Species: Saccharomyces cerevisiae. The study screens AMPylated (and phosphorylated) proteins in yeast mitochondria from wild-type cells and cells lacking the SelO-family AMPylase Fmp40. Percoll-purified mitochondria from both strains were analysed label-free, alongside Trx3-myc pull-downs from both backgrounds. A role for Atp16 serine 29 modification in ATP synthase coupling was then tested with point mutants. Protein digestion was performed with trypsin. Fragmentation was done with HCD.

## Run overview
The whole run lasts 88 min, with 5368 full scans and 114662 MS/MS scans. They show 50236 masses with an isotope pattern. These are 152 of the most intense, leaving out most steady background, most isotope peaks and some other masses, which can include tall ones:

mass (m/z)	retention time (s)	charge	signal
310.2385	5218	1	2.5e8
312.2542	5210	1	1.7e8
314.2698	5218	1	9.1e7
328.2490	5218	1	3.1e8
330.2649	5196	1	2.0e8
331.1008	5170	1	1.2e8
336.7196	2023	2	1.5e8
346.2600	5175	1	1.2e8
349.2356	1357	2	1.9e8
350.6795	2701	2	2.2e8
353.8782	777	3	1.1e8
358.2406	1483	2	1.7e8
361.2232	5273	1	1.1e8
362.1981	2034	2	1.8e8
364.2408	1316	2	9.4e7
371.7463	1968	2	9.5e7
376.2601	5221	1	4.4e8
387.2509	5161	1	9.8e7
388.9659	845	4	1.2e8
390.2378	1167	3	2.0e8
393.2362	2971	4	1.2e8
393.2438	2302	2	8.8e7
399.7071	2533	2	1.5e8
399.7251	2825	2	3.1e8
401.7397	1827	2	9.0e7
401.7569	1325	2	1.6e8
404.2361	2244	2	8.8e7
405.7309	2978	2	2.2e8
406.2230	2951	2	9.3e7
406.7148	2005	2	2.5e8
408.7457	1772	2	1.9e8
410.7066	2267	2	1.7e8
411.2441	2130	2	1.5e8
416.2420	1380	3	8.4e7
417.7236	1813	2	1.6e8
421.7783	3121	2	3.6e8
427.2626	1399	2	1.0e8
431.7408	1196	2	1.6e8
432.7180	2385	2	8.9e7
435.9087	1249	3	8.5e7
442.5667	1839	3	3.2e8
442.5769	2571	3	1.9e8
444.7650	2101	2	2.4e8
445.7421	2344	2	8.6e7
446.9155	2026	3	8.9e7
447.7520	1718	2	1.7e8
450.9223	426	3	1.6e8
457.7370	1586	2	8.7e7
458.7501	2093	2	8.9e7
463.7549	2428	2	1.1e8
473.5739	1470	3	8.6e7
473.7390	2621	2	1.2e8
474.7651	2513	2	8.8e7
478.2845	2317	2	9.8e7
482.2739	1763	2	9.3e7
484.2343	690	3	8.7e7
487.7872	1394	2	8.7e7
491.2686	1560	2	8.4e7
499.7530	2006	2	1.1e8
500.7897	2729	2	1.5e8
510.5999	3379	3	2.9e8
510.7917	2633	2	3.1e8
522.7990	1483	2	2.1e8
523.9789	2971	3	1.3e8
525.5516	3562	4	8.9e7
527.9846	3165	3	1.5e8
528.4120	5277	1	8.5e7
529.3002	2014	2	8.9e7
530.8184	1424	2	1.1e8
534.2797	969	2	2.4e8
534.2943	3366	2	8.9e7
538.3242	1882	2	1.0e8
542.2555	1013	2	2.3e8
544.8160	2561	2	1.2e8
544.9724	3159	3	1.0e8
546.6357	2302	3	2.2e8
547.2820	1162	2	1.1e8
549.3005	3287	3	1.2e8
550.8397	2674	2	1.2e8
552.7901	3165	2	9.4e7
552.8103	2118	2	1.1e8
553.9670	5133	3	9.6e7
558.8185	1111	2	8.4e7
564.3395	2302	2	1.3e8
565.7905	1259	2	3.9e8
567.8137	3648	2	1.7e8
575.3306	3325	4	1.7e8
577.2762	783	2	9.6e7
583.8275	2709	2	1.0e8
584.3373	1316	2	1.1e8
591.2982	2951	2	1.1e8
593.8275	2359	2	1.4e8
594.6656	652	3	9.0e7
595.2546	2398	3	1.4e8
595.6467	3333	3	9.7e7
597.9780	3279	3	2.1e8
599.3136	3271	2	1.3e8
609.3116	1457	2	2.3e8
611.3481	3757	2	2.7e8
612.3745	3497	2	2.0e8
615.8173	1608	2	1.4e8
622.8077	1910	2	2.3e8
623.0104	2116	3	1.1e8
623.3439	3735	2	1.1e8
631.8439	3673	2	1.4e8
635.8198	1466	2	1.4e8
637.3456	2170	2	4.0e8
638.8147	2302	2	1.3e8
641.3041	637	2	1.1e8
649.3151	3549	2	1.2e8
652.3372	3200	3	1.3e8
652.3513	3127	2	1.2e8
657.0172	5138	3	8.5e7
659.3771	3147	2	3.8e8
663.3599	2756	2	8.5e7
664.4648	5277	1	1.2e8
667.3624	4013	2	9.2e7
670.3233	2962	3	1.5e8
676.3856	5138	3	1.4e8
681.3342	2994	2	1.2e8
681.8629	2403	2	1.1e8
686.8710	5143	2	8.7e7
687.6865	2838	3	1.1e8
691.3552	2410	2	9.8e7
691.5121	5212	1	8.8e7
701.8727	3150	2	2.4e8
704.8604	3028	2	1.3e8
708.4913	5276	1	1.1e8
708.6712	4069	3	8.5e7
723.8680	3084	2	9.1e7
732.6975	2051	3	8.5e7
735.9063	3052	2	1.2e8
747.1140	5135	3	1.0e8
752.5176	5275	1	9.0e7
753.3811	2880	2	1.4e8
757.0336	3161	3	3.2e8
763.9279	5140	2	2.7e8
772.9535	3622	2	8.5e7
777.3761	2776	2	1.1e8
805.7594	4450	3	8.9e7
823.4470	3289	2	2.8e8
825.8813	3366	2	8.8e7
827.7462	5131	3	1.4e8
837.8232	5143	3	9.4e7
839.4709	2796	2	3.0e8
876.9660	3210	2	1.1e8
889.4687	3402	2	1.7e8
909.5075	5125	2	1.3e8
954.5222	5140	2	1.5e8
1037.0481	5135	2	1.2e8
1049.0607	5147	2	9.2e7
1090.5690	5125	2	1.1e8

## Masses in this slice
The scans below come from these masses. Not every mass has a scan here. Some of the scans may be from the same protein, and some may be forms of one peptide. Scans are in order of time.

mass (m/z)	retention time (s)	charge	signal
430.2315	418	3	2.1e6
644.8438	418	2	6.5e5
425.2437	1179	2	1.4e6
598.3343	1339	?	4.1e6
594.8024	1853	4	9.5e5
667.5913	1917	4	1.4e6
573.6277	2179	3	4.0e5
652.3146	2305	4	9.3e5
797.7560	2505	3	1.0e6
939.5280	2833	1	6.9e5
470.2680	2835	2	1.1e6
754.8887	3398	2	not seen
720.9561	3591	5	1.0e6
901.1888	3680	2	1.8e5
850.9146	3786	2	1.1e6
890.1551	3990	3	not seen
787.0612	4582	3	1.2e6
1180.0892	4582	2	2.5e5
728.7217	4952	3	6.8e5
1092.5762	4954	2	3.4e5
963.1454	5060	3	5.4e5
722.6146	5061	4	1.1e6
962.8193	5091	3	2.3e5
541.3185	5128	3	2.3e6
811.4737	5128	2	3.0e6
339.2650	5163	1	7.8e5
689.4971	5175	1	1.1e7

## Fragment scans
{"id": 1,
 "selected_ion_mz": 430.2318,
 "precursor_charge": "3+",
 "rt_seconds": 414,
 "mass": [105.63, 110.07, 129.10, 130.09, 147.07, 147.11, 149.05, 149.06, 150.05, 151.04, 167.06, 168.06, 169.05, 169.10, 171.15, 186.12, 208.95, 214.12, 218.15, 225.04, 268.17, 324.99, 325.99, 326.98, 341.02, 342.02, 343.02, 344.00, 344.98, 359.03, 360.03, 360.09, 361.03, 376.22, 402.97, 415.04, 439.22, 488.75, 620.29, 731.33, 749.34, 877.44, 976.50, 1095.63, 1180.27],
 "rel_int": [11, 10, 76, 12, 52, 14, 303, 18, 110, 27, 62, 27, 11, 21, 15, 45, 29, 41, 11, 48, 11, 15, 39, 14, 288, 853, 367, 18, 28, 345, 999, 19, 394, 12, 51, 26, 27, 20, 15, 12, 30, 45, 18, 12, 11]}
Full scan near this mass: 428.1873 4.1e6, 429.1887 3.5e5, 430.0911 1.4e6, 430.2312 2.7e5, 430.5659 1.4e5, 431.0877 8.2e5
Fragment matches:
y1-H2O: 129.10
y1-NH3: 130.09
y1: 147.11
a2: 186.12
b2: 214.12
y2: 218.15
y4: 376.22
y8^2+: 439.22
y9^2+: 488.75
y6: 620.29
y7-H2O: 731.33
y7: 749.34
y8: 877.44
y9: 976.50
Candidate: VNVVKEDEASAK
Conf.: very likely, 90%
Protein: LETM1 domain-containing protein YLH47, mitochondrial (YLH47, Q06493)

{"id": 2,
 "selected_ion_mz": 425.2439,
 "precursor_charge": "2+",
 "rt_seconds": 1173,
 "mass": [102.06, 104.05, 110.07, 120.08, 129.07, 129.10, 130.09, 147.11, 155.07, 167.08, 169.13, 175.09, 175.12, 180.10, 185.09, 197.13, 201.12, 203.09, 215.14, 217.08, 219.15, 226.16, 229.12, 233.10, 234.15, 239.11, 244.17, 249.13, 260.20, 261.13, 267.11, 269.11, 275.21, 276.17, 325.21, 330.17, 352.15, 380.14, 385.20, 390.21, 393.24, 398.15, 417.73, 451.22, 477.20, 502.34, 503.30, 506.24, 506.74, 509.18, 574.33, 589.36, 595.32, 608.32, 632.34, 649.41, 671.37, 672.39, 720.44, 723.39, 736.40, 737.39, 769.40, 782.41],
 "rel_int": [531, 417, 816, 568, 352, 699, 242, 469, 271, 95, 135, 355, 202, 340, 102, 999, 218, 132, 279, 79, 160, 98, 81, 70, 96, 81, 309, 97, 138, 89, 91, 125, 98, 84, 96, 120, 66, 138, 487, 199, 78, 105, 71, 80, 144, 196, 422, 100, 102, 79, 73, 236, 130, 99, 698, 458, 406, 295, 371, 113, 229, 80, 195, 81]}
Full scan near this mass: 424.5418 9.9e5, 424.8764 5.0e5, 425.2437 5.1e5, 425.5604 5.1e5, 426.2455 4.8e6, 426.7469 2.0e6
Fragment matches:
Imm-E: 102.06
Imm-M: 104.05
y1-H2O: 129.10
y1-NH3: 130.09
y1: 147.11
b2-CH4SO: 197.13
y2: 260.20
b2: 261.13
p-CH4SO^2+: 393.24
b4: 477.20
y5: 589.36
y6: 736.40
Candidate: LM(ox)SEIIK
Conf.: very likely, 90%
Protein: LETM1 domain-containing protein YLH47, mitochondrial (YLH47, Q06493)
Likely interfering peptide: EIEMHEINTR (3+), giving y1 175.12, y2 276.17, y3 390.21, y4 503.30, y5 632.34, y6 769.40

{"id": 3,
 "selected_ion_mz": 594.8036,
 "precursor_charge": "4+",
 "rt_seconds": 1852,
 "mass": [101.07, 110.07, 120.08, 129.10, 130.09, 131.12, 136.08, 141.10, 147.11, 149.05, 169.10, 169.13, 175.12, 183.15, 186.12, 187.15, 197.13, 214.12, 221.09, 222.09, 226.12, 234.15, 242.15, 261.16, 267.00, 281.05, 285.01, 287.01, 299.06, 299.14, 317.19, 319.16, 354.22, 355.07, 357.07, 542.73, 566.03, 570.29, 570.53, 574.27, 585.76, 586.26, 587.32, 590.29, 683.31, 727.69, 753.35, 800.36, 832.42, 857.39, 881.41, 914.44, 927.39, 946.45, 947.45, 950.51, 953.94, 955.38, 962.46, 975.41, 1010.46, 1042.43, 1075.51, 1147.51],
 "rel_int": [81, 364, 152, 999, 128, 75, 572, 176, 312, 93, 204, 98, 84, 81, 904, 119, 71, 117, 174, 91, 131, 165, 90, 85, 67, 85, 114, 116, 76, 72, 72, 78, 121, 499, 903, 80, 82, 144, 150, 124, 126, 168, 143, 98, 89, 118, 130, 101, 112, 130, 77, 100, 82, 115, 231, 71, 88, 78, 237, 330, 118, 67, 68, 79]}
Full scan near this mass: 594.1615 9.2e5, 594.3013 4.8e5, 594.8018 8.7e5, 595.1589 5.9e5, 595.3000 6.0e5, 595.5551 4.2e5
Fragment matches:
Imm-Q: 101.07
Imm-H: 110.07
Imm-F: 120.08
y1-H2O: 129.10
y1-NH3: 130.09
Imm-Y: 136.08
y1: 147.11
a2: 169.13
b2: 197.13
PAG internal: 226.12
y2: 261.16
PAGK internal: 354.22
y9^2+: 574.27
y5: 590.29
y11^2+: 683.31
y6: 753.35
y13^2+: 800.36
y14^2+: 857.39
y7: 881.41
y16-NH3^2+: 953.94
y16^2+: 962.46
y8: 1010.46
y9: 1147.51
Candidate: VPAGKPLNSFAFHEQYQNSNK
Conf.: near certain, 99%
Protein: Inorganic pyrophosphatase, mitochondrial (PPA2, P28239)

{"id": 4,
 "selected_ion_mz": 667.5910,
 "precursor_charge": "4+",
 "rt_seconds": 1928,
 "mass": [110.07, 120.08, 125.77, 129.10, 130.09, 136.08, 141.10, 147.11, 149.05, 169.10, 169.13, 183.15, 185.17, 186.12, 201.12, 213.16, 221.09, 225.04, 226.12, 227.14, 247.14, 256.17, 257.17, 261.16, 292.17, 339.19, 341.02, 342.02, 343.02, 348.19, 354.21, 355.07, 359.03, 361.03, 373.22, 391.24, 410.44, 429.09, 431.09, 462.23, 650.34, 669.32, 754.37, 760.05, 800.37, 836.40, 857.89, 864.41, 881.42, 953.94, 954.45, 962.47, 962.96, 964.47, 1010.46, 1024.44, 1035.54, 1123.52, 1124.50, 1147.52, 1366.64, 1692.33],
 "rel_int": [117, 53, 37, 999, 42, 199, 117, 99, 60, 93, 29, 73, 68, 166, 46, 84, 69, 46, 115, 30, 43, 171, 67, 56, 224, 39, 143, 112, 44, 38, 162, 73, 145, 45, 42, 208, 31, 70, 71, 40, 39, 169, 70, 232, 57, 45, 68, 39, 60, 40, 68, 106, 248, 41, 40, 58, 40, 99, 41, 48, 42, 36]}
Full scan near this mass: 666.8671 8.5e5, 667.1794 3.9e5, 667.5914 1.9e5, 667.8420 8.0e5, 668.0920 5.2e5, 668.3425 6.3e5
Compared with scan 3, the neutral mass is about 291.15 Da heavier. Shared peaks include scan 3's y1, y2, y7, y8, y9, y13^2+ and y16^2+.
Fragment matches:
Imm-H: 110.07
Imm-F: 120.08
y1-H2O: 129.10
y1-NH3: 130.09
Imm-Y: 136.08
y1: 147.11
PAG internal: 226.12
y2: 261.16
b2: 292.17
y3: 348.19
PAGK internal: 354.21
b3-H2O: 373.22
b3: 391.24
y4: 462.23
y13^2+: 800.37
y7: 881.42
y16-NH3^2+: 953.94
y16-NH3^2+ 13C: 954.45
y16^2+: 962.47
y8: 1010.46
y9: 1147.52
Candidate: YKVPAGKPLNSFAFHEQYQNSNK
Conf.: near certain, 99%
Protein: Inorganic pyrophosphatase, mitochondrial (PPA2, P28239)

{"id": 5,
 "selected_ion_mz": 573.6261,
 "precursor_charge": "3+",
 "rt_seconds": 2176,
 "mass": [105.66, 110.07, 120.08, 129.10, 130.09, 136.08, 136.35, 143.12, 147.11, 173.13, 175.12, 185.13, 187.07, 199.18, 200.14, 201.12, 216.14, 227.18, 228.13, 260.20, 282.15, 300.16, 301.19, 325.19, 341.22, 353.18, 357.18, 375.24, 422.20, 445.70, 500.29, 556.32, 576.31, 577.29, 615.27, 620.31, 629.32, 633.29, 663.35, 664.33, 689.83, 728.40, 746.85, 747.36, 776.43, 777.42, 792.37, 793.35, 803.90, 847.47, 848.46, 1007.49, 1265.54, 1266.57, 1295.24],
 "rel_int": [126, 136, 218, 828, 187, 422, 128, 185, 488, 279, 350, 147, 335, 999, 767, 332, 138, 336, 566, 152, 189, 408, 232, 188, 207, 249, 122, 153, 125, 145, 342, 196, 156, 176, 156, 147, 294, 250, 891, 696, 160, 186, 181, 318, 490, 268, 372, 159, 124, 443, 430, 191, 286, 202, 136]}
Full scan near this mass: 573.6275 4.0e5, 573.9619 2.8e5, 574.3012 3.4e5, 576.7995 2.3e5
Fragment matches:
y1-H2O: 129.10
y1-NH3: 130.09
y1: 147.11
a2: 199.18
b2: 227.18
b3: 341.22
NIE internal: 357.18
y5: 620.31
y11^2+: 633.29
y12^2+: 689.83
y13^2+: 746.85
y7: 792.37
y9: 1007.49
Candidate: ILNIEESKGDLNMDK
Conf.: near certain, 99%
Protein: Mitochondrial import inner membrane translocase subunit TIM16 (PAM16, P42949)

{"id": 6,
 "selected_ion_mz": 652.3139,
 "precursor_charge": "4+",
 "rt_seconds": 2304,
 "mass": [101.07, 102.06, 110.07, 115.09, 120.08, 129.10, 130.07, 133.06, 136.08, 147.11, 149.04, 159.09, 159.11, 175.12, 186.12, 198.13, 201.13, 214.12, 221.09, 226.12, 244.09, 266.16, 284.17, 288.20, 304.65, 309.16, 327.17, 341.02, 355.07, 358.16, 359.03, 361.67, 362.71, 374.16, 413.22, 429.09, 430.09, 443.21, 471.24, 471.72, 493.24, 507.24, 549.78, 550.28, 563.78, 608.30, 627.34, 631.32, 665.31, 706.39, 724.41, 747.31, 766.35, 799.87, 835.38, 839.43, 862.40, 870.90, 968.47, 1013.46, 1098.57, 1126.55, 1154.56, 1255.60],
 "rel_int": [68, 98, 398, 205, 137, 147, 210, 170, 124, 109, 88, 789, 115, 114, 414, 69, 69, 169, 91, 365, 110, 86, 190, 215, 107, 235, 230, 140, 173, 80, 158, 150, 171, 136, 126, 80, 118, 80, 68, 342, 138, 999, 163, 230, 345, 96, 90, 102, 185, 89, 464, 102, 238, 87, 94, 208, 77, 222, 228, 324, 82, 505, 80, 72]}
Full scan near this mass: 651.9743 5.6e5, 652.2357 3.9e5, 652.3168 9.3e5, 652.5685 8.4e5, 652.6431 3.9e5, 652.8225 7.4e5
Fragment matches:
Imm-Q: 101.07
Imm-E: 102.06
Imm-H: 110.07
y1-H2O: 129.10
Imm-Y: 136.08
y1: 147.11
Imm-W: 159.09
PQ-CO internal: 198.13
PQ internal: 226.12
y2-H2O: 266.16
y2: 284.17
b5^2+: 304.65
PQT-H2O internal: 309.16
PQT internal: 327.17
b3: 358.16
b6^2+: 361.67
y6^2+: 362.71
y3: 413.22
b7^2+: 443.21
b4: 471.24
b8^2+: 471.72
b9^2+: 507.24
b10^2+: 563.78
b5: 608.30
y5: 627.34
y6-H2O: 706.39
y6: 724.41
y7: 839.43
y8: 968.47
b9: 1013.46
b10: 1126.55
y9: 1154.56
y10: 1255.60
Candidate: HGYIHNYGAIPQTWEDPTIEHK
Conf.: very likely, 90%
Protein: Inorganic pyrophosphatase, mitochondrial (PPA2, P28239)

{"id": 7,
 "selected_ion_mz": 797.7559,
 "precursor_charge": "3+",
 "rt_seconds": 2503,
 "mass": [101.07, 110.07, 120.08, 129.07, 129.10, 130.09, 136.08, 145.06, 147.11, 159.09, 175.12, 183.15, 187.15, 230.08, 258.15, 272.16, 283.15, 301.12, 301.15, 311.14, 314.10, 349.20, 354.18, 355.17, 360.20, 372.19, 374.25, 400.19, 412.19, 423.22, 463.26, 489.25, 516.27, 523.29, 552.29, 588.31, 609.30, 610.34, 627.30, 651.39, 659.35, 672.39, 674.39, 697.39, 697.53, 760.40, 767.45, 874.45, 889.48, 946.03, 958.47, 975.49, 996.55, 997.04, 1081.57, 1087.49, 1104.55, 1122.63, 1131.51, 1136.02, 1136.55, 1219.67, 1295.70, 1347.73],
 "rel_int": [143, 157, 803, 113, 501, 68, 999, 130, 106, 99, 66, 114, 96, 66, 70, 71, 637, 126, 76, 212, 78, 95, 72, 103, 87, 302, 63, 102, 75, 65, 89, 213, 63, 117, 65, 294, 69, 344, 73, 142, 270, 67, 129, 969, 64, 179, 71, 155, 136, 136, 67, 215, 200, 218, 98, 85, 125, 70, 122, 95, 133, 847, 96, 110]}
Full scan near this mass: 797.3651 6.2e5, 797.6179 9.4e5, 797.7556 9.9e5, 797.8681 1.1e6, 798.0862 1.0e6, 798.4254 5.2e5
Fragment matches:
a2: 101.07
b2: 129.07
y1-H2O: 129.10
y1-NH3: 130.09
y1: 147.11
GN(deam)G internal: 230.08
y2-NH3: 258.15
b4: 301.12
y6^2+: 349.20
a5: 372.19
y3: 374.25
b5: 400.19
PPEV internal: 423.22
PPSQI internal: 523.29
y11^2+: 610.34
y12^2+: 674.39
y6: 697.39
y14^2+: 767.45
y16^2+: 889.48
y17^2+: 946.03
y18^2+: 996.55
y10: 1122.63
y11: 1219.67
Candidate: AGN(deam)GVTLEDSVKPPSQIPPEVQK
Conf.: very likely, 95%
Protein: Inorganic pyrophosphatase, mitochondrial (PPA2, P28239)

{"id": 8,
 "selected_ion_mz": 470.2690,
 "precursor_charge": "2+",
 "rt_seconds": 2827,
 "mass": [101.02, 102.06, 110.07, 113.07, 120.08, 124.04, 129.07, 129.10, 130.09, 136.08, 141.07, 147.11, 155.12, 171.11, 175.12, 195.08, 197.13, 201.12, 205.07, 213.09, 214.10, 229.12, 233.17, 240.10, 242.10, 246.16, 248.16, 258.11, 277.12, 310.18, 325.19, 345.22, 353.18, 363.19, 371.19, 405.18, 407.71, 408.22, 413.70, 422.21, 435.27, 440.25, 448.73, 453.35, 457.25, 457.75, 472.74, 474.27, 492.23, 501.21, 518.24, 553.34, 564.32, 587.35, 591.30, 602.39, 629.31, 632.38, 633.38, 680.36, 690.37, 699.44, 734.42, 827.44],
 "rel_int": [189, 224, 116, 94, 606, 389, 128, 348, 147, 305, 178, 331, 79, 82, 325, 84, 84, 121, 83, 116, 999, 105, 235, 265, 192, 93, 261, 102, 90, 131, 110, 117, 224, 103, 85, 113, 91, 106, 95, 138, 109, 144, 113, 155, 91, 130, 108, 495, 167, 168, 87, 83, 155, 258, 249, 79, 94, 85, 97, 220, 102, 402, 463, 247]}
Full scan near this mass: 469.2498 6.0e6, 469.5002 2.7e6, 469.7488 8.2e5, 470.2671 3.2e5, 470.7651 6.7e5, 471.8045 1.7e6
Fragment matches:
Imm-E: 102.06
y1: 175.12
b2: 240.10
y2: 246.16
a3: 325.19
y3: 345.22
b3: 353.18
y4-NH3: 457.25
y4: 474.27
y5: 587.35
Candidate: (pyro)-QQLIEVAR
Conf.: near certain, 99%
Protein: LETM1 domain-containing protein YLH47, mitochondrial (YLH47, Q06493)
Likely interfering peptide: RNDDKNVVEIVVEDTK (4+), giving y1 147.11, y2 248.16, y3 363.19, y4 492.23, b4 501.21, y5 591.30, b5 629.31, y6 690.37

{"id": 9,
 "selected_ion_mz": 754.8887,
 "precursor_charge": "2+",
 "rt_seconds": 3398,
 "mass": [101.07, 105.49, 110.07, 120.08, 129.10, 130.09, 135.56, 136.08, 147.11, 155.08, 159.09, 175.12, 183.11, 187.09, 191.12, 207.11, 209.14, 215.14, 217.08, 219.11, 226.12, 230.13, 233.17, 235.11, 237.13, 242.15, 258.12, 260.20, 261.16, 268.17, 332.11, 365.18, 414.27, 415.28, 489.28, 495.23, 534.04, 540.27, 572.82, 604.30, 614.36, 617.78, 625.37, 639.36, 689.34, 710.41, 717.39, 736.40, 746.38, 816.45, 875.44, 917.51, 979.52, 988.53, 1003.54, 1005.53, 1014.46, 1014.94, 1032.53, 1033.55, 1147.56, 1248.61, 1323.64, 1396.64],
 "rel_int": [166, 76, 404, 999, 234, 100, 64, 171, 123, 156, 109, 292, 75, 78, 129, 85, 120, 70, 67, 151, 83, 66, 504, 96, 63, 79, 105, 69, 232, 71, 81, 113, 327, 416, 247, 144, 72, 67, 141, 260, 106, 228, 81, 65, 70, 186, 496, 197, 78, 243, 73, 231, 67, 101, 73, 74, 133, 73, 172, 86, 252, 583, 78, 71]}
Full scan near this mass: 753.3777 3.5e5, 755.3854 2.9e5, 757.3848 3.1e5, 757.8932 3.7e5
Fragment matches:
Imm-F: 120.08
y1: 175.12
TD internal: 217.08
a2: 233.17
b2: 261.16
TDD internal: 332.11
y4: 489.28
y5: 604.30
y12-H2O^2+: 689.34
y6: 717.39
p-NH3^2+: 746.38
y7: 816.45
y8: 917.51
y9: 1032.53
y10: 1147.56
y11: 1248.61
Candidate: LFTDDTVLDNVTR
Conf.: near certain, 99%
Protein: LETM1 domain-containing protein YLH47, mitochondrial (YLH47, Q06493)

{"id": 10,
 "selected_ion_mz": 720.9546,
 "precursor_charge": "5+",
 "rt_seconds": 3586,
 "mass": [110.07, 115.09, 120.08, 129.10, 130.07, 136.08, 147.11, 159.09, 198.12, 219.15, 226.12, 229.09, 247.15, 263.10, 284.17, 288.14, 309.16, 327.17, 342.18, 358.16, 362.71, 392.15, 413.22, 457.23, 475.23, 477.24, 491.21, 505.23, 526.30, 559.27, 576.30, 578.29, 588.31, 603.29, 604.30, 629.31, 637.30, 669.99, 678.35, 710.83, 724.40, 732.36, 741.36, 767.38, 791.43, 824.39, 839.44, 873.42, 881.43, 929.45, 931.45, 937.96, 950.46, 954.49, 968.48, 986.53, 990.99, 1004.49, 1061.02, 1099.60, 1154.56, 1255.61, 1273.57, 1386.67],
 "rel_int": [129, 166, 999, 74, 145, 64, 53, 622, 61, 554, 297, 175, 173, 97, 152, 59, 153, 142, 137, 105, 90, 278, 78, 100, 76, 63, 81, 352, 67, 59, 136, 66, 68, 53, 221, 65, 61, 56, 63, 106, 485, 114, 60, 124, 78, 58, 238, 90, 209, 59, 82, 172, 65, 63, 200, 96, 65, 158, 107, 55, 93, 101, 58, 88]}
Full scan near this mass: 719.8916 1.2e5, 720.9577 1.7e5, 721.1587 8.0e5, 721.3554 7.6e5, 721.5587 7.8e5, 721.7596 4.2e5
Relative to scan 6, the neutral mass is about 994.51 Da heavier. Shared peaks include that scan's y2, y3, y6, y6^2+, y7, y8, y9 and y10. Moved by the same mass, divided by the ion's charge: scan 6's b9^2+ to 1004.49 (b17^2+ here), b10^2+ to 1061.02 (b18^2+ here).
Fragment matches:
Imm-H: 110.07
Imm-F: 120.08
y1-H2O: 129.10
Imm-Y: 136.08
y1: 147.11
Imm-W: 159.09
PQ-CO internal: 198.12
a2: 219.15
PQ internal: 226.12
NN internal: 229.09
b2: 247.15
y2: 284.17
TW internal: 288.14
PQT-H2O internal: 309.16
PQT internal: 327.17
NNI internal: 342.18
y6^2+: 362.71
y3: 413.22
b4: 475.23
y4: 526.30
b5: 588.31
b17^3+: 669.99
y6: 724.40
y12-NH3^2+: 732.36
y7: 839.44
b15-H2O^2+: 931.45
y8-H2O: 950.46
y8: 968.48
y17-H2O^2+: 990.99
b17^2+: 1004.49
b18^2+: 1061.02
y9: 1154.56
y10: 1255.61
Candidate: FVNNIFPYHGYIHNYGAIPQTWEDPTIEHK
Conf.: very likely, 90%
Protein: Inorganic pyrophosphatase, mitochondrial (PPA2, P28239)

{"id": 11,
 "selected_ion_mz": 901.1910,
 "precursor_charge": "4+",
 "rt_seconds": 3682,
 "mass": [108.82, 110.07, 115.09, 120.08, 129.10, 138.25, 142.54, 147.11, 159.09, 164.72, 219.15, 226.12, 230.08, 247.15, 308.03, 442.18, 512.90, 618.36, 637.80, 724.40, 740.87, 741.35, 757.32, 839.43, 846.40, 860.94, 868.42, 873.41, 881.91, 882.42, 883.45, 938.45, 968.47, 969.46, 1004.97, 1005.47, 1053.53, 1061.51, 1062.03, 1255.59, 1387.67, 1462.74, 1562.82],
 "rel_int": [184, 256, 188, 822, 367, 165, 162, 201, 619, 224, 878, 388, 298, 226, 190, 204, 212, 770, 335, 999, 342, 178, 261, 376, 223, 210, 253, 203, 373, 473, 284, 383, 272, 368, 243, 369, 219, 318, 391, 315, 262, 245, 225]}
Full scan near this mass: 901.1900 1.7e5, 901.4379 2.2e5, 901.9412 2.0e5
Fragment matches:
Imm-H: 110.07
Imm-F: 120.08
y1-H2O: 129.10
y1: 147.11
Imm-W: 159.09
a2: 219.15
PQ internal: 226.12
b2: 247.15
y6: 724.40
y12^2+: 740.87
y7: 839.43
y8: 968.47
b16^2+: 969.46
b17^2+: 1004.97
y25^3+: 1005.47
b18^2+: 1061.51
y10: 1255.59
Candidate: FVNNIFPYHGYIHN(deam)YGAIPQTWEDPTIEHK
Conf.: long shot, 30%
Other candidates: FVN(deam)NIFPYHGYIHNYGAIPQTWEDPTIEHK, long shot, 30%; FVNN(deam)IFPYHGYIHNYGAIPQTWEDPTIEHK, long shot, 25%; none of these, long shot, 15%
The fragments leave the site open.
Protein: Inorganic pyrophosphatase, mitochondrial (PPA2, P28239)

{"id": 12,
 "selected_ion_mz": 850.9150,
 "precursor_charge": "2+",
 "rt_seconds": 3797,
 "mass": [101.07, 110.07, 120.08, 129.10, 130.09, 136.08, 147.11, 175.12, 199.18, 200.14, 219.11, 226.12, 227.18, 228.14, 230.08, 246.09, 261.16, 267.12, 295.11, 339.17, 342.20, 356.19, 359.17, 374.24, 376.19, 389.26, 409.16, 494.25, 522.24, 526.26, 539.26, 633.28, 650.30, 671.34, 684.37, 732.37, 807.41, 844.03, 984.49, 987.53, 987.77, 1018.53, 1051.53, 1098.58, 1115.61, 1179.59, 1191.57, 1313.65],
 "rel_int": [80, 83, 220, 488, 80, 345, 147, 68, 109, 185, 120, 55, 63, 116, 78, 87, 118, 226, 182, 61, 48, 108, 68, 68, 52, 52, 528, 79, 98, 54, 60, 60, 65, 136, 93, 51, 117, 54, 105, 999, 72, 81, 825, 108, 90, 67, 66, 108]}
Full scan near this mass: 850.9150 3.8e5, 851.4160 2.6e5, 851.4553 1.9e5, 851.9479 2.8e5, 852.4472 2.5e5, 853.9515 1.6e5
Fragment matches:
Imm-Q: 101.07
Imm-F: 120.08
Imm-Y: 136.08
y1: 175.12
NL-CO internal: 200.14
QP internal: 226.12
NL internal: 228.14
MN internal: 246.09
a2: 267.12
b2: 295.11
NLQ internal: 356.19
MNL internal: 359.17
b3: 409.16
a4: 494.25
b4: 522.24
b5-NH3: 633.28
b5: 650.30
y7: 807.41
y9-CH4SO: 987.53
y9: 1051.53
y10: 1179.59
Candidate: YMNLQPFGTDVM(ox)LR
Conf.: very likely, 90%
Protein: LETM1 domain-containing protein YLH47, mitochondrial (YLH47, Q06493)

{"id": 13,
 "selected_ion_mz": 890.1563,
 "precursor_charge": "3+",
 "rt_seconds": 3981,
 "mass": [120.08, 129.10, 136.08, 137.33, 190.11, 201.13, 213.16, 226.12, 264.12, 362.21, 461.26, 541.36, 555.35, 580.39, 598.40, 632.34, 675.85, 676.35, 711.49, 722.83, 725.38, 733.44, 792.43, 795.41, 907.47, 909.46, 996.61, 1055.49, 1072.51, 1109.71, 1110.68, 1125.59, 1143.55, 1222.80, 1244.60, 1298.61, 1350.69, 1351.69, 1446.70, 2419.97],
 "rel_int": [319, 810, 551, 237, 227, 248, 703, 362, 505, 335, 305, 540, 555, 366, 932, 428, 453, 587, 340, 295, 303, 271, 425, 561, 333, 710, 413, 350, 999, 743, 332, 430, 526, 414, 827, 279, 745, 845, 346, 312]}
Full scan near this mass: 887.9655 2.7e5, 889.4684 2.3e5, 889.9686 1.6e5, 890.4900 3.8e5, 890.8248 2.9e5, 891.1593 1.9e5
Fragment matches:
y1-H2O: 129.10
Imm-Y: 136.08
y3: 362.21
y4: 461.26
b10^2+: 555.35
b5-H2O: 580.39
b5: 598.40
y6: 632.34
y7: 795.41
y8: 909.46
b9: 996.61
y9-NH3: 1055.49
y9: 1072.51
b10: 1109.71
y10: 1143.55
b11: 1222.80
y11: 1244.60
y12-NH3: 1298.61
y13: 1446.70
Candidate: LKDKIPSTLLIMATAYNYGNVQSK
Conf.: near certain, 99%
Protein: LETM1 domain-containing protein YLH47, mitochondrial (YLH47, Q06493)

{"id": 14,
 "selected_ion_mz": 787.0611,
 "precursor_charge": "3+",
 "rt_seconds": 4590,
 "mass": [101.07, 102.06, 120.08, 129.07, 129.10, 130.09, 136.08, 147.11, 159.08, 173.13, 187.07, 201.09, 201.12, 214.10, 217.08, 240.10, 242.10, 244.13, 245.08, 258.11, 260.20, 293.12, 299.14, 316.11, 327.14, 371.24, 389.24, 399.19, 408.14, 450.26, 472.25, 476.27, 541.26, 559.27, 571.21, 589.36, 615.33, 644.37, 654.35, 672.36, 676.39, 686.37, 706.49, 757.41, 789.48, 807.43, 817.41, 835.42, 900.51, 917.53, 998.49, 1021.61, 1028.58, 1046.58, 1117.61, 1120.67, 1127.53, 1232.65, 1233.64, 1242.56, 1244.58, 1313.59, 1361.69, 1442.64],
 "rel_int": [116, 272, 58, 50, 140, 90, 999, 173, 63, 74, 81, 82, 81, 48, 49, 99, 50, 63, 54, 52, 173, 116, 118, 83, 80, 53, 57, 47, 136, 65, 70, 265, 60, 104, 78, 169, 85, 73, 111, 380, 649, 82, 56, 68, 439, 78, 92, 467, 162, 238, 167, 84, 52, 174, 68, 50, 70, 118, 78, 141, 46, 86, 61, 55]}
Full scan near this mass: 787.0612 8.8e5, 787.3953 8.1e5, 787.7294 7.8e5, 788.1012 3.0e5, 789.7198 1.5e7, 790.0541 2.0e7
Fragment matches:
Imm-Q: 101.07
Imm-E: 102.06
y1-H2O: 129.10
y1-NH3: 130.09
Imm-Y: 136.08
y1: 147.11
DA-CO internal: 159.08
LS-CO internal: 173.13
DA internal: 187.07
AE internal: 201.09
LS internal: 201.12
SE internal: 217.08
EQ-H2O internal: 240.10
b2: 244.13
ED internal: 245.08
EQ internal: 258.11
y2: 260.20
YE internal: 293.12
YY-CO internal: 299.14
EDA internal: 316.11
YY internal: 327.14
y3: 389.24
YED internal: 408.14
y8-H2O^2+: 450.26
b4: 472.25
y4: 476.27
b5-H2O: 541.26
b5: 559.27
YYED internal: 571.21
y5: 589.36
b6-H2O: 654.35
b6: 672.36
y6: 676.39
y7: 789.48
a7: 807.43
b7-H2O: 817.41
b7: 835.42
y8-NH3: 900.51
y8: 917.53
b8: 998.49
y9: 1046.58
y10: 1117.61
b9: 1127.53
y11: 1232.65
b10: 1242.56
b11: 1313.59
y12: 1361.69
b12: 1442.64
Candidate: KDDLSIYYEDAEQLSLSELK
Conf.: near certain, 99%
Protein: LETM1 domain-containing protein YLH47, mitochondrial (YLH47, Q06493)

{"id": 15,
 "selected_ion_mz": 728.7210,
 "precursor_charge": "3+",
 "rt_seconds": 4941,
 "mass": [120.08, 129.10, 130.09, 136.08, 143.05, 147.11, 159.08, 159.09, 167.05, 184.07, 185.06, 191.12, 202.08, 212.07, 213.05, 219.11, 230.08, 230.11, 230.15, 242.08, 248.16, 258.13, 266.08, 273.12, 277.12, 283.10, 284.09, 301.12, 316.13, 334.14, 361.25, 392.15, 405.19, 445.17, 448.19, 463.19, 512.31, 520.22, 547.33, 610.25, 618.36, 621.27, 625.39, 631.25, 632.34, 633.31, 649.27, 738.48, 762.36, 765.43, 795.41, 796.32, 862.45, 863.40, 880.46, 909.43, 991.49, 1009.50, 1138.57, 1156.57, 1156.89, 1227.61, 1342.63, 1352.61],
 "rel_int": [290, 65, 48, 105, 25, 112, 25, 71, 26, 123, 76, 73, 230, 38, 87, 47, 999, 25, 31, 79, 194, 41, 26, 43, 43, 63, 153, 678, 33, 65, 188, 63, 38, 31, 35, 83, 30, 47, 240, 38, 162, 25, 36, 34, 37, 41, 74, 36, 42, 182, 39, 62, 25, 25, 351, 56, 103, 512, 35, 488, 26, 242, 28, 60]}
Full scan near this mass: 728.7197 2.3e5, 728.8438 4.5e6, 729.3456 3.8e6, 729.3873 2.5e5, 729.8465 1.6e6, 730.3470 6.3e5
Against scan 13, this peptide measures about 484.31 Da lighter. Shared peaks include that scan's y6 and y7. Moved by the same mass: scan 13's b9 to 512.31 (b5 here), b10 to 625.39 (b6 here), b11 to 738.48 (b7 here).
Fragment matches:
y1-H2O: 129.10
y1-NH3: 130.09
Imm-Y: 136.08
y1: 147.11
b5: 512.31
b6: 625.39
y6: 632.34
b7: 738.48
y7: 795.41
y8: 909.43
Candidate: IPSTLLIMATAYNYGNVQSK
Conf.: very likely, 90%
Protein: LETM1 domain-containing protein YLH47, mitochondrial (YLH47, Q06493)
Likely interfering peptide: NDAFEDFAWLTK (2+), giving b2 230.08, y2 248.16, b3 301.12, y3 361.25, y4 547.33, y5 618.36, y6 765.43, y7 880.46, y8 1009.50, y9 1156.57, y10 1227.61, y11 1342.63

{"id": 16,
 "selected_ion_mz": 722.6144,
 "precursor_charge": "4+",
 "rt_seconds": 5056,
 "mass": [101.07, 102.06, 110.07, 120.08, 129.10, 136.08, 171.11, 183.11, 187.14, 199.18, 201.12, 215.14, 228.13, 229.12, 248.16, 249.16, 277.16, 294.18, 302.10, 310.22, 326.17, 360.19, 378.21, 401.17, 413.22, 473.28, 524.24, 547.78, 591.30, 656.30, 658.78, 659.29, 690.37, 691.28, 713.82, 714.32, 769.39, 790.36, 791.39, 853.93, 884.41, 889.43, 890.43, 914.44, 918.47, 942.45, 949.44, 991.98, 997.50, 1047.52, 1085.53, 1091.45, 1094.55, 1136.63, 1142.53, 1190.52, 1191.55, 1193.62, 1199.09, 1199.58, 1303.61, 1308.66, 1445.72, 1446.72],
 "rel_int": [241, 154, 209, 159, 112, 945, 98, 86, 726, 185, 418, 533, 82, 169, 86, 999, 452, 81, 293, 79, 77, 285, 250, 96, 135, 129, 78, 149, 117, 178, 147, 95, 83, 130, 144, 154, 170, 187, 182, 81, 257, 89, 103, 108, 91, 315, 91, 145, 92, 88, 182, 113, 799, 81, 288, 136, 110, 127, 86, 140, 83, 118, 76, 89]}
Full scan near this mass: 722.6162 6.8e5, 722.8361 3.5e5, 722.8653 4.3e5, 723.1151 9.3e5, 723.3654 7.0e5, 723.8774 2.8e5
Fragment matches:
Imm-E: 102.06
Imm-H: 110.07
Imm-F: 120.08
y1-H2O: 129.10
Imm-Y: 136.08
LT-CO internal: 187.14
LN(deam)-CO internal: 201.12
LT internal: 215.14
LN internal: 228.13
LN(deam) internal: 229.12
a2: 249.16
b2: 277.16
N(deam)GE internal: 302.10
VPL internal: 310.22
PLD internal: 326.17
b3-H2O: 360.19
b3: 378.21
N(deam)GEV internal: 401.17
y3: 413.22
b4-H2O: 473.28
y4-H2O: 524.24
y9^2+: 547.78
y5: 656.30
y6: 769.39
y7: 884.41
b24^3+: 914.44
y16^2+: 942.45
y17^2+: 991.98
y8: 997.50
y18-H2O^2+: 1047.52
y9: 1094.55
y20^2+: 1142.53
y10: 1193.62
y21^2+: 1199.09
y21^2+ 13C: 1199.58
y11: 1308.66
y12: 1445.72
y12 13C: 1446.72
Candidate: YLTLLN(deam)GEVGSFFHDVPLDLNEHEK
Conf.: very likely, 90%
Protein: Inorganic pyrophosphatase, mitochondrial (PPA2, P28239)

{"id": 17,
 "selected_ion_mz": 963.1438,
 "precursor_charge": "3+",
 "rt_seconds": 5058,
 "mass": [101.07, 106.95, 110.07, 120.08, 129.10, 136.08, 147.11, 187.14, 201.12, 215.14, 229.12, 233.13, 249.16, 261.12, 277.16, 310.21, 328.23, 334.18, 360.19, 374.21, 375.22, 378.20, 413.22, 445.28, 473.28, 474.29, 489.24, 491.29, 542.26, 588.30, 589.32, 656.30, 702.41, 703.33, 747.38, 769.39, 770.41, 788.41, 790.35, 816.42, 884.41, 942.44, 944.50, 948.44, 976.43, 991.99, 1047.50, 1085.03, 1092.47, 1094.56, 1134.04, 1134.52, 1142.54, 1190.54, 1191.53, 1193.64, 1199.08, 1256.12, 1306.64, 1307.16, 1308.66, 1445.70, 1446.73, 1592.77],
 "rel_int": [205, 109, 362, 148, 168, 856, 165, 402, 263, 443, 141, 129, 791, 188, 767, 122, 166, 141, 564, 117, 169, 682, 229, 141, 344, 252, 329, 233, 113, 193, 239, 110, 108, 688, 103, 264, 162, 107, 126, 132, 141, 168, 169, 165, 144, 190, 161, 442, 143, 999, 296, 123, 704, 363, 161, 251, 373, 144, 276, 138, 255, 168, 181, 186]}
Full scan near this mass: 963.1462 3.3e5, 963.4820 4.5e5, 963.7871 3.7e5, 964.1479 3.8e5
The same neutral mass as scan 16, in a different charge state and at about the same time. Recurring here: scan 16's y9, y10, y11, y12, y16^2+, y17^2+, y20^2+ and y21^2+.
Fragment matches:
Imm-H: 110.07
Imm-F: 120.08
y1-H2O: 129.10
Imm-Y: 136.08
y1: 147.11
LT-CO internal: 187.14
LN(deam)-CO internal: 201.12
LT internal: 215.14
LN(deam) internal: 229.12
a2: 249.16
b2: 277.16
VPL internal: 310.21
LTL internal: 328.23
b3-H2O: 360.19
b3: 378.20
y3: 413.22
b4-H2O: 473.28
b4: 491.29
y4: 542.26
y10-H2O^2+: 588.30
y5: 656.30
y6: 769.39
y7: 884.41
y16^2+: 942.44
y17^2+: 991.99
y18-H2O^2+: 1047.50
y19^2+: 1085.03
y9: 1094.56
y20-NH3^2+: 1134.04
y20^2+: 1142.54
y21-NH3^2+: 1190.54
y10: 1193.64
y21^2+: 1199.08
b23^2+: 1306.64
y11: 1308.66
y12: 1445.70
y13: 1592.77
Candidate: YLTLLN(deam)GEVGSFFHDVPLDLNEHEK
Conf.: near certain, 99%
Protein: Inorganic pyrophosphatase, mitochondrial (PPA2, P28239)

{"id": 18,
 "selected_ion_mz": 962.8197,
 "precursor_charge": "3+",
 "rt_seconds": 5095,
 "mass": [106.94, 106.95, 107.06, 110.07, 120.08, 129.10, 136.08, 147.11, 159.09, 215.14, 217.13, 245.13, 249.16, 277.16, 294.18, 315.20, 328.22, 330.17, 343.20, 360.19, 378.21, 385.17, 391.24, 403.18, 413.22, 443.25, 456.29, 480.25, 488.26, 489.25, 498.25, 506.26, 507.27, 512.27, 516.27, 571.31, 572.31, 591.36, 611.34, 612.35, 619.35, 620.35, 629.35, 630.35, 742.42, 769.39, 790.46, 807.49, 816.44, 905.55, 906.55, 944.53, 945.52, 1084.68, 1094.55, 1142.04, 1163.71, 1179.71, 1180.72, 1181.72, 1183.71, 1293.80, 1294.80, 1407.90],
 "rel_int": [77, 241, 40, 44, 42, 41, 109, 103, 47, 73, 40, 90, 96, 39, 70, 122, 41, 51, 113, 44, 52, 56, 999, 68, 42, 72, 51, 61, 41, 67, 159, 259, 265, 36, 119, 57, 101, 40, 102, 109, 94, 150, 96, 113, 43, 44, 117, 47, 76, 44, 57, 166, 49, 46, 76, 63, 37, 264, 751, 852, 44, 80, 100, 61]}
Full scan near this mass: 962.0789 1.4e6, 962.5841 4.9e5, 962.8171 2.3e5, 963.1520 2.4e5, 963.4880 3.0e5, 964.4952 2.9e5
Against scan 17, the neutral mass is about 0.97 Da lighter. Recurring here: scan 17's b2, b3, y1, y3, y6 and y9. Moved by the same mass, divided by the ion's charge: scan 17's y20^2+ to 1142.04.
Fragment matches:
Imm-H: 110.07
Imm-F: 120.08
y1-H2O: 129.10
Imm-Y: 136.08
y1: 147.11
a2: 249.16
b2: 277.16
b3-H2O: 360.19
b3: 378.21
y3: 413.22
y6: 769.39
y9: 1094.55
y20^2+: 1142.04
Candidate: YLTLLNGEVGSFFHDVPLDLNEHEK
Conf.: very likely, 90%
Protein: Inorganic pyrophosphatase, mitochondrial (PPA2, P28239)

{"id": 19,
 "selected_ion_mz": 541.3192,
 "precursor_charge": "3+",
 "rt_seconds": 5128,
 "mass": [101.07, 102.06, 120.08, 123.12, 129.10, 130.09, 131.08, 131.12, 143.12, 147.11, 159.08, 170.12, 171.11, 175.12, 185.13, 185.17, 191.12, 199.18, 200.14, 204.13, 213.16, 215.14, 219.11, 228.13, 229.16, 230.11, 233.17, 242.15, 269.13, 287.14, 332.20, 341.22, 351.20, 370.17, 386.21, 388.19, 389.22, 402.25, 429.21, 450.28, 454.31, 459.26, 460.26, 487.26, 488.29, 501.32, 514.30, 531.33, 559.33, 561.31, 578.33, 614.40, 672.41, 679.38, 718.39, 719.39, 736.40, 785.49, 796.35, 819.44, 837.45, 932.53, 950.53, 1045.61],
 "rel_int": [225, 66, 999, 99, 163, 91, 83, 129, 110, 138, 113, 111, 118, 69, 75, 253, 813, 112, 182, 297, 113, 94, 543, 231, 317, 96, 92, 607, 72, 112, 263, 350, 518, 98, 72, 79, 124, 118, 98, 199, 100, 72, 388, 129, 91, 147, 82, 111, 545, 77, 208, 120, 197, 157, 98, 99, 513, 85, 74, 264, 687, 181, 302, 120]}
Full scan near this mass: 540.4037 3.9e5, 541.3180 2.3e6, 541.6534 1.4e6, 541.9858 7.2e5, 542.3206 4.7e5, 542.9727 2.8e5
Fragment matches:
Imm-Q: 101.07
Imm-F: 120.08
y1-H2O: 129.10
y1-NH3: 130.09
TG-CO internal: 131.08
y1: 147.11
TG internal: 159.08
VI-CO internal: 185.17
a2: 191.12
QV-CO internal: 200.14
y2: 204.13
VI internal: 213.16
IT internal: 215.14
b2: 219.11
QV internal: 228.13
TQ internal: 230.11
IQ internal: 242.15
GTQ-H2O internal: 269.13
GTQ internal: 287.14
b3: 332.20
IQV internal: 341.22
y3: 351.20
GTQV internal: 386.21
TGTQ internal: 388.19
FIQ internal: 389.22
y4: 450.28
IQVI internal: 454.31
b4: 460.26
FIQV internal: 488.29
a5: 531.33
b5: 559.33
y5: 578.33
b6: 672.41
y6: 679.38
y7-H2O: 718.39
y7: 736.40
b7: 785.49
y8-H2O: 819.44
y8: 837.45
y9-H2O: 932.53
y9: 950.53
y10-H2O: 1045.61
Candidate: AFIQVIITGTQVFGK
Conf.: near certain, 99%
Protein: Mitochondrial import inner membrane translocase subunit TIM16 (PAM16, P42949)

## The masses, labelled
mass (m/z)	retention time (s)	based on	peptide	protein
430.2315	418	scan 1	VNVVKEDEASAK	YLH47
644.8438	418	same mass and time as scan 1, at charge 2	VNVVKEDEASAK	YLH47
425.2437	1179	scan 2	LM(ox)SEIIK	YLH47
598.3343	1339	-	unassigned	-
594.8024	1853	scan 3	VPAGKPLNSFAFHEQYQNSNK	PPA2
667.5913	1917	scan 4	YKVPAGKPLNSFAFHEQYQNSNK	PPA2
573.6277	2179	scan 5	ILNIEESKGDLNMDK	PAM16
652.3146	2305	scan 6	HGYIHNYGAIPQTWEDPTIEHK	PPA2
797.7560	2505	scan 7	AGN(deam)GVTLEDSVKPPSQIPPEVQK	PPA2
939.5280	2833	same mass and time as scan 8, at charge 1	(pyro)-QQLIEVAR	YLH47
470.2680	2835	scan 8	(pyro)-QQLIEVAR	YLH47
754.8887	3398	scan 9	LFTDDTVLDNVTR	YLH47
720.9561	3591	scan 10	FVNNIFPYHGYIHNYGAIPQTWEDPTIEHK	PPA2
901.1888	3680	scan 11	FVNNIFPYHGYIHN(deam)YGAIPQTWEDPTIEHK (site uncertain)	PPA2
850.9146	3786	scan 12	YMNLQPFGTDVM(ox)LR	YLH47
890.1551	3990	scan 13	LKDKIPSTLLIMATAYNYGNVQSK	YLH47
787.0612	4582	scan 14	KDDLSIYYEDAEQLSLSELK	YLH47
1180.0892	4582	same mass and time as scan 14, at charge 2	KDDLSIYYEDAEQLSLSELK	YLH47
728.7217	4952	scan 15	IPSTLLIMATAYNYGNVQSK	YLH47
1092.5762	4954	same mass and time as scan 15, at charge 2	IPSTLLIMATAYNYGNVQSK	YLH47
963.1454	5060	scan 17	YLTLLN(deam)GEVGSFFHDVPLDLNEHEK	PPA2
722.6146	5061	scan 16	YLTLLN(deam)GEVGSFFHDVPLDLNEHEK	PPA2
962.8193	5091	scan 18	YLTLLNGEVGSFFHDVPLDLNEHEK	PPA2
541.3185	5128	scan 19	AFIQVIITGTQVFGK	PAM16
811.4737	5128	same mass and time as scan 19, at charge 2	AFIQVIITGTQVFGK	PAM16
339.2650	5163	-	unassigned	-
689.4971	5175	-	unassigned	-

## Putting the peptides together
- Scans 1, 2, 8, 9, 12, 13, 14 and 15: 8 peptides of LETM1 domain-containing protein YLH47, mitochondrial (YLH47, Q06493). These scans cover residues 187-193, 229-249, 258-271, 283-302, 332-355 and 379-390 of its 454 residues.
- Scans 3, 4, 6, 7, 10, 11, 16, 17 and 18: 6 peptides of Inorganic pyrophosphatase, mitochondrial (PPA2, P28239). These scans cover residues 50-74, 112-141, 229-251 and 284-306 of its 310 residues.
- Scans 5 and 19: 2 peptides of Mitochondrial import inner membrane translocase subunit TIM16 (PAM16, P42949). These scans cover residues 5-19 and 61-75 of its 149 residues.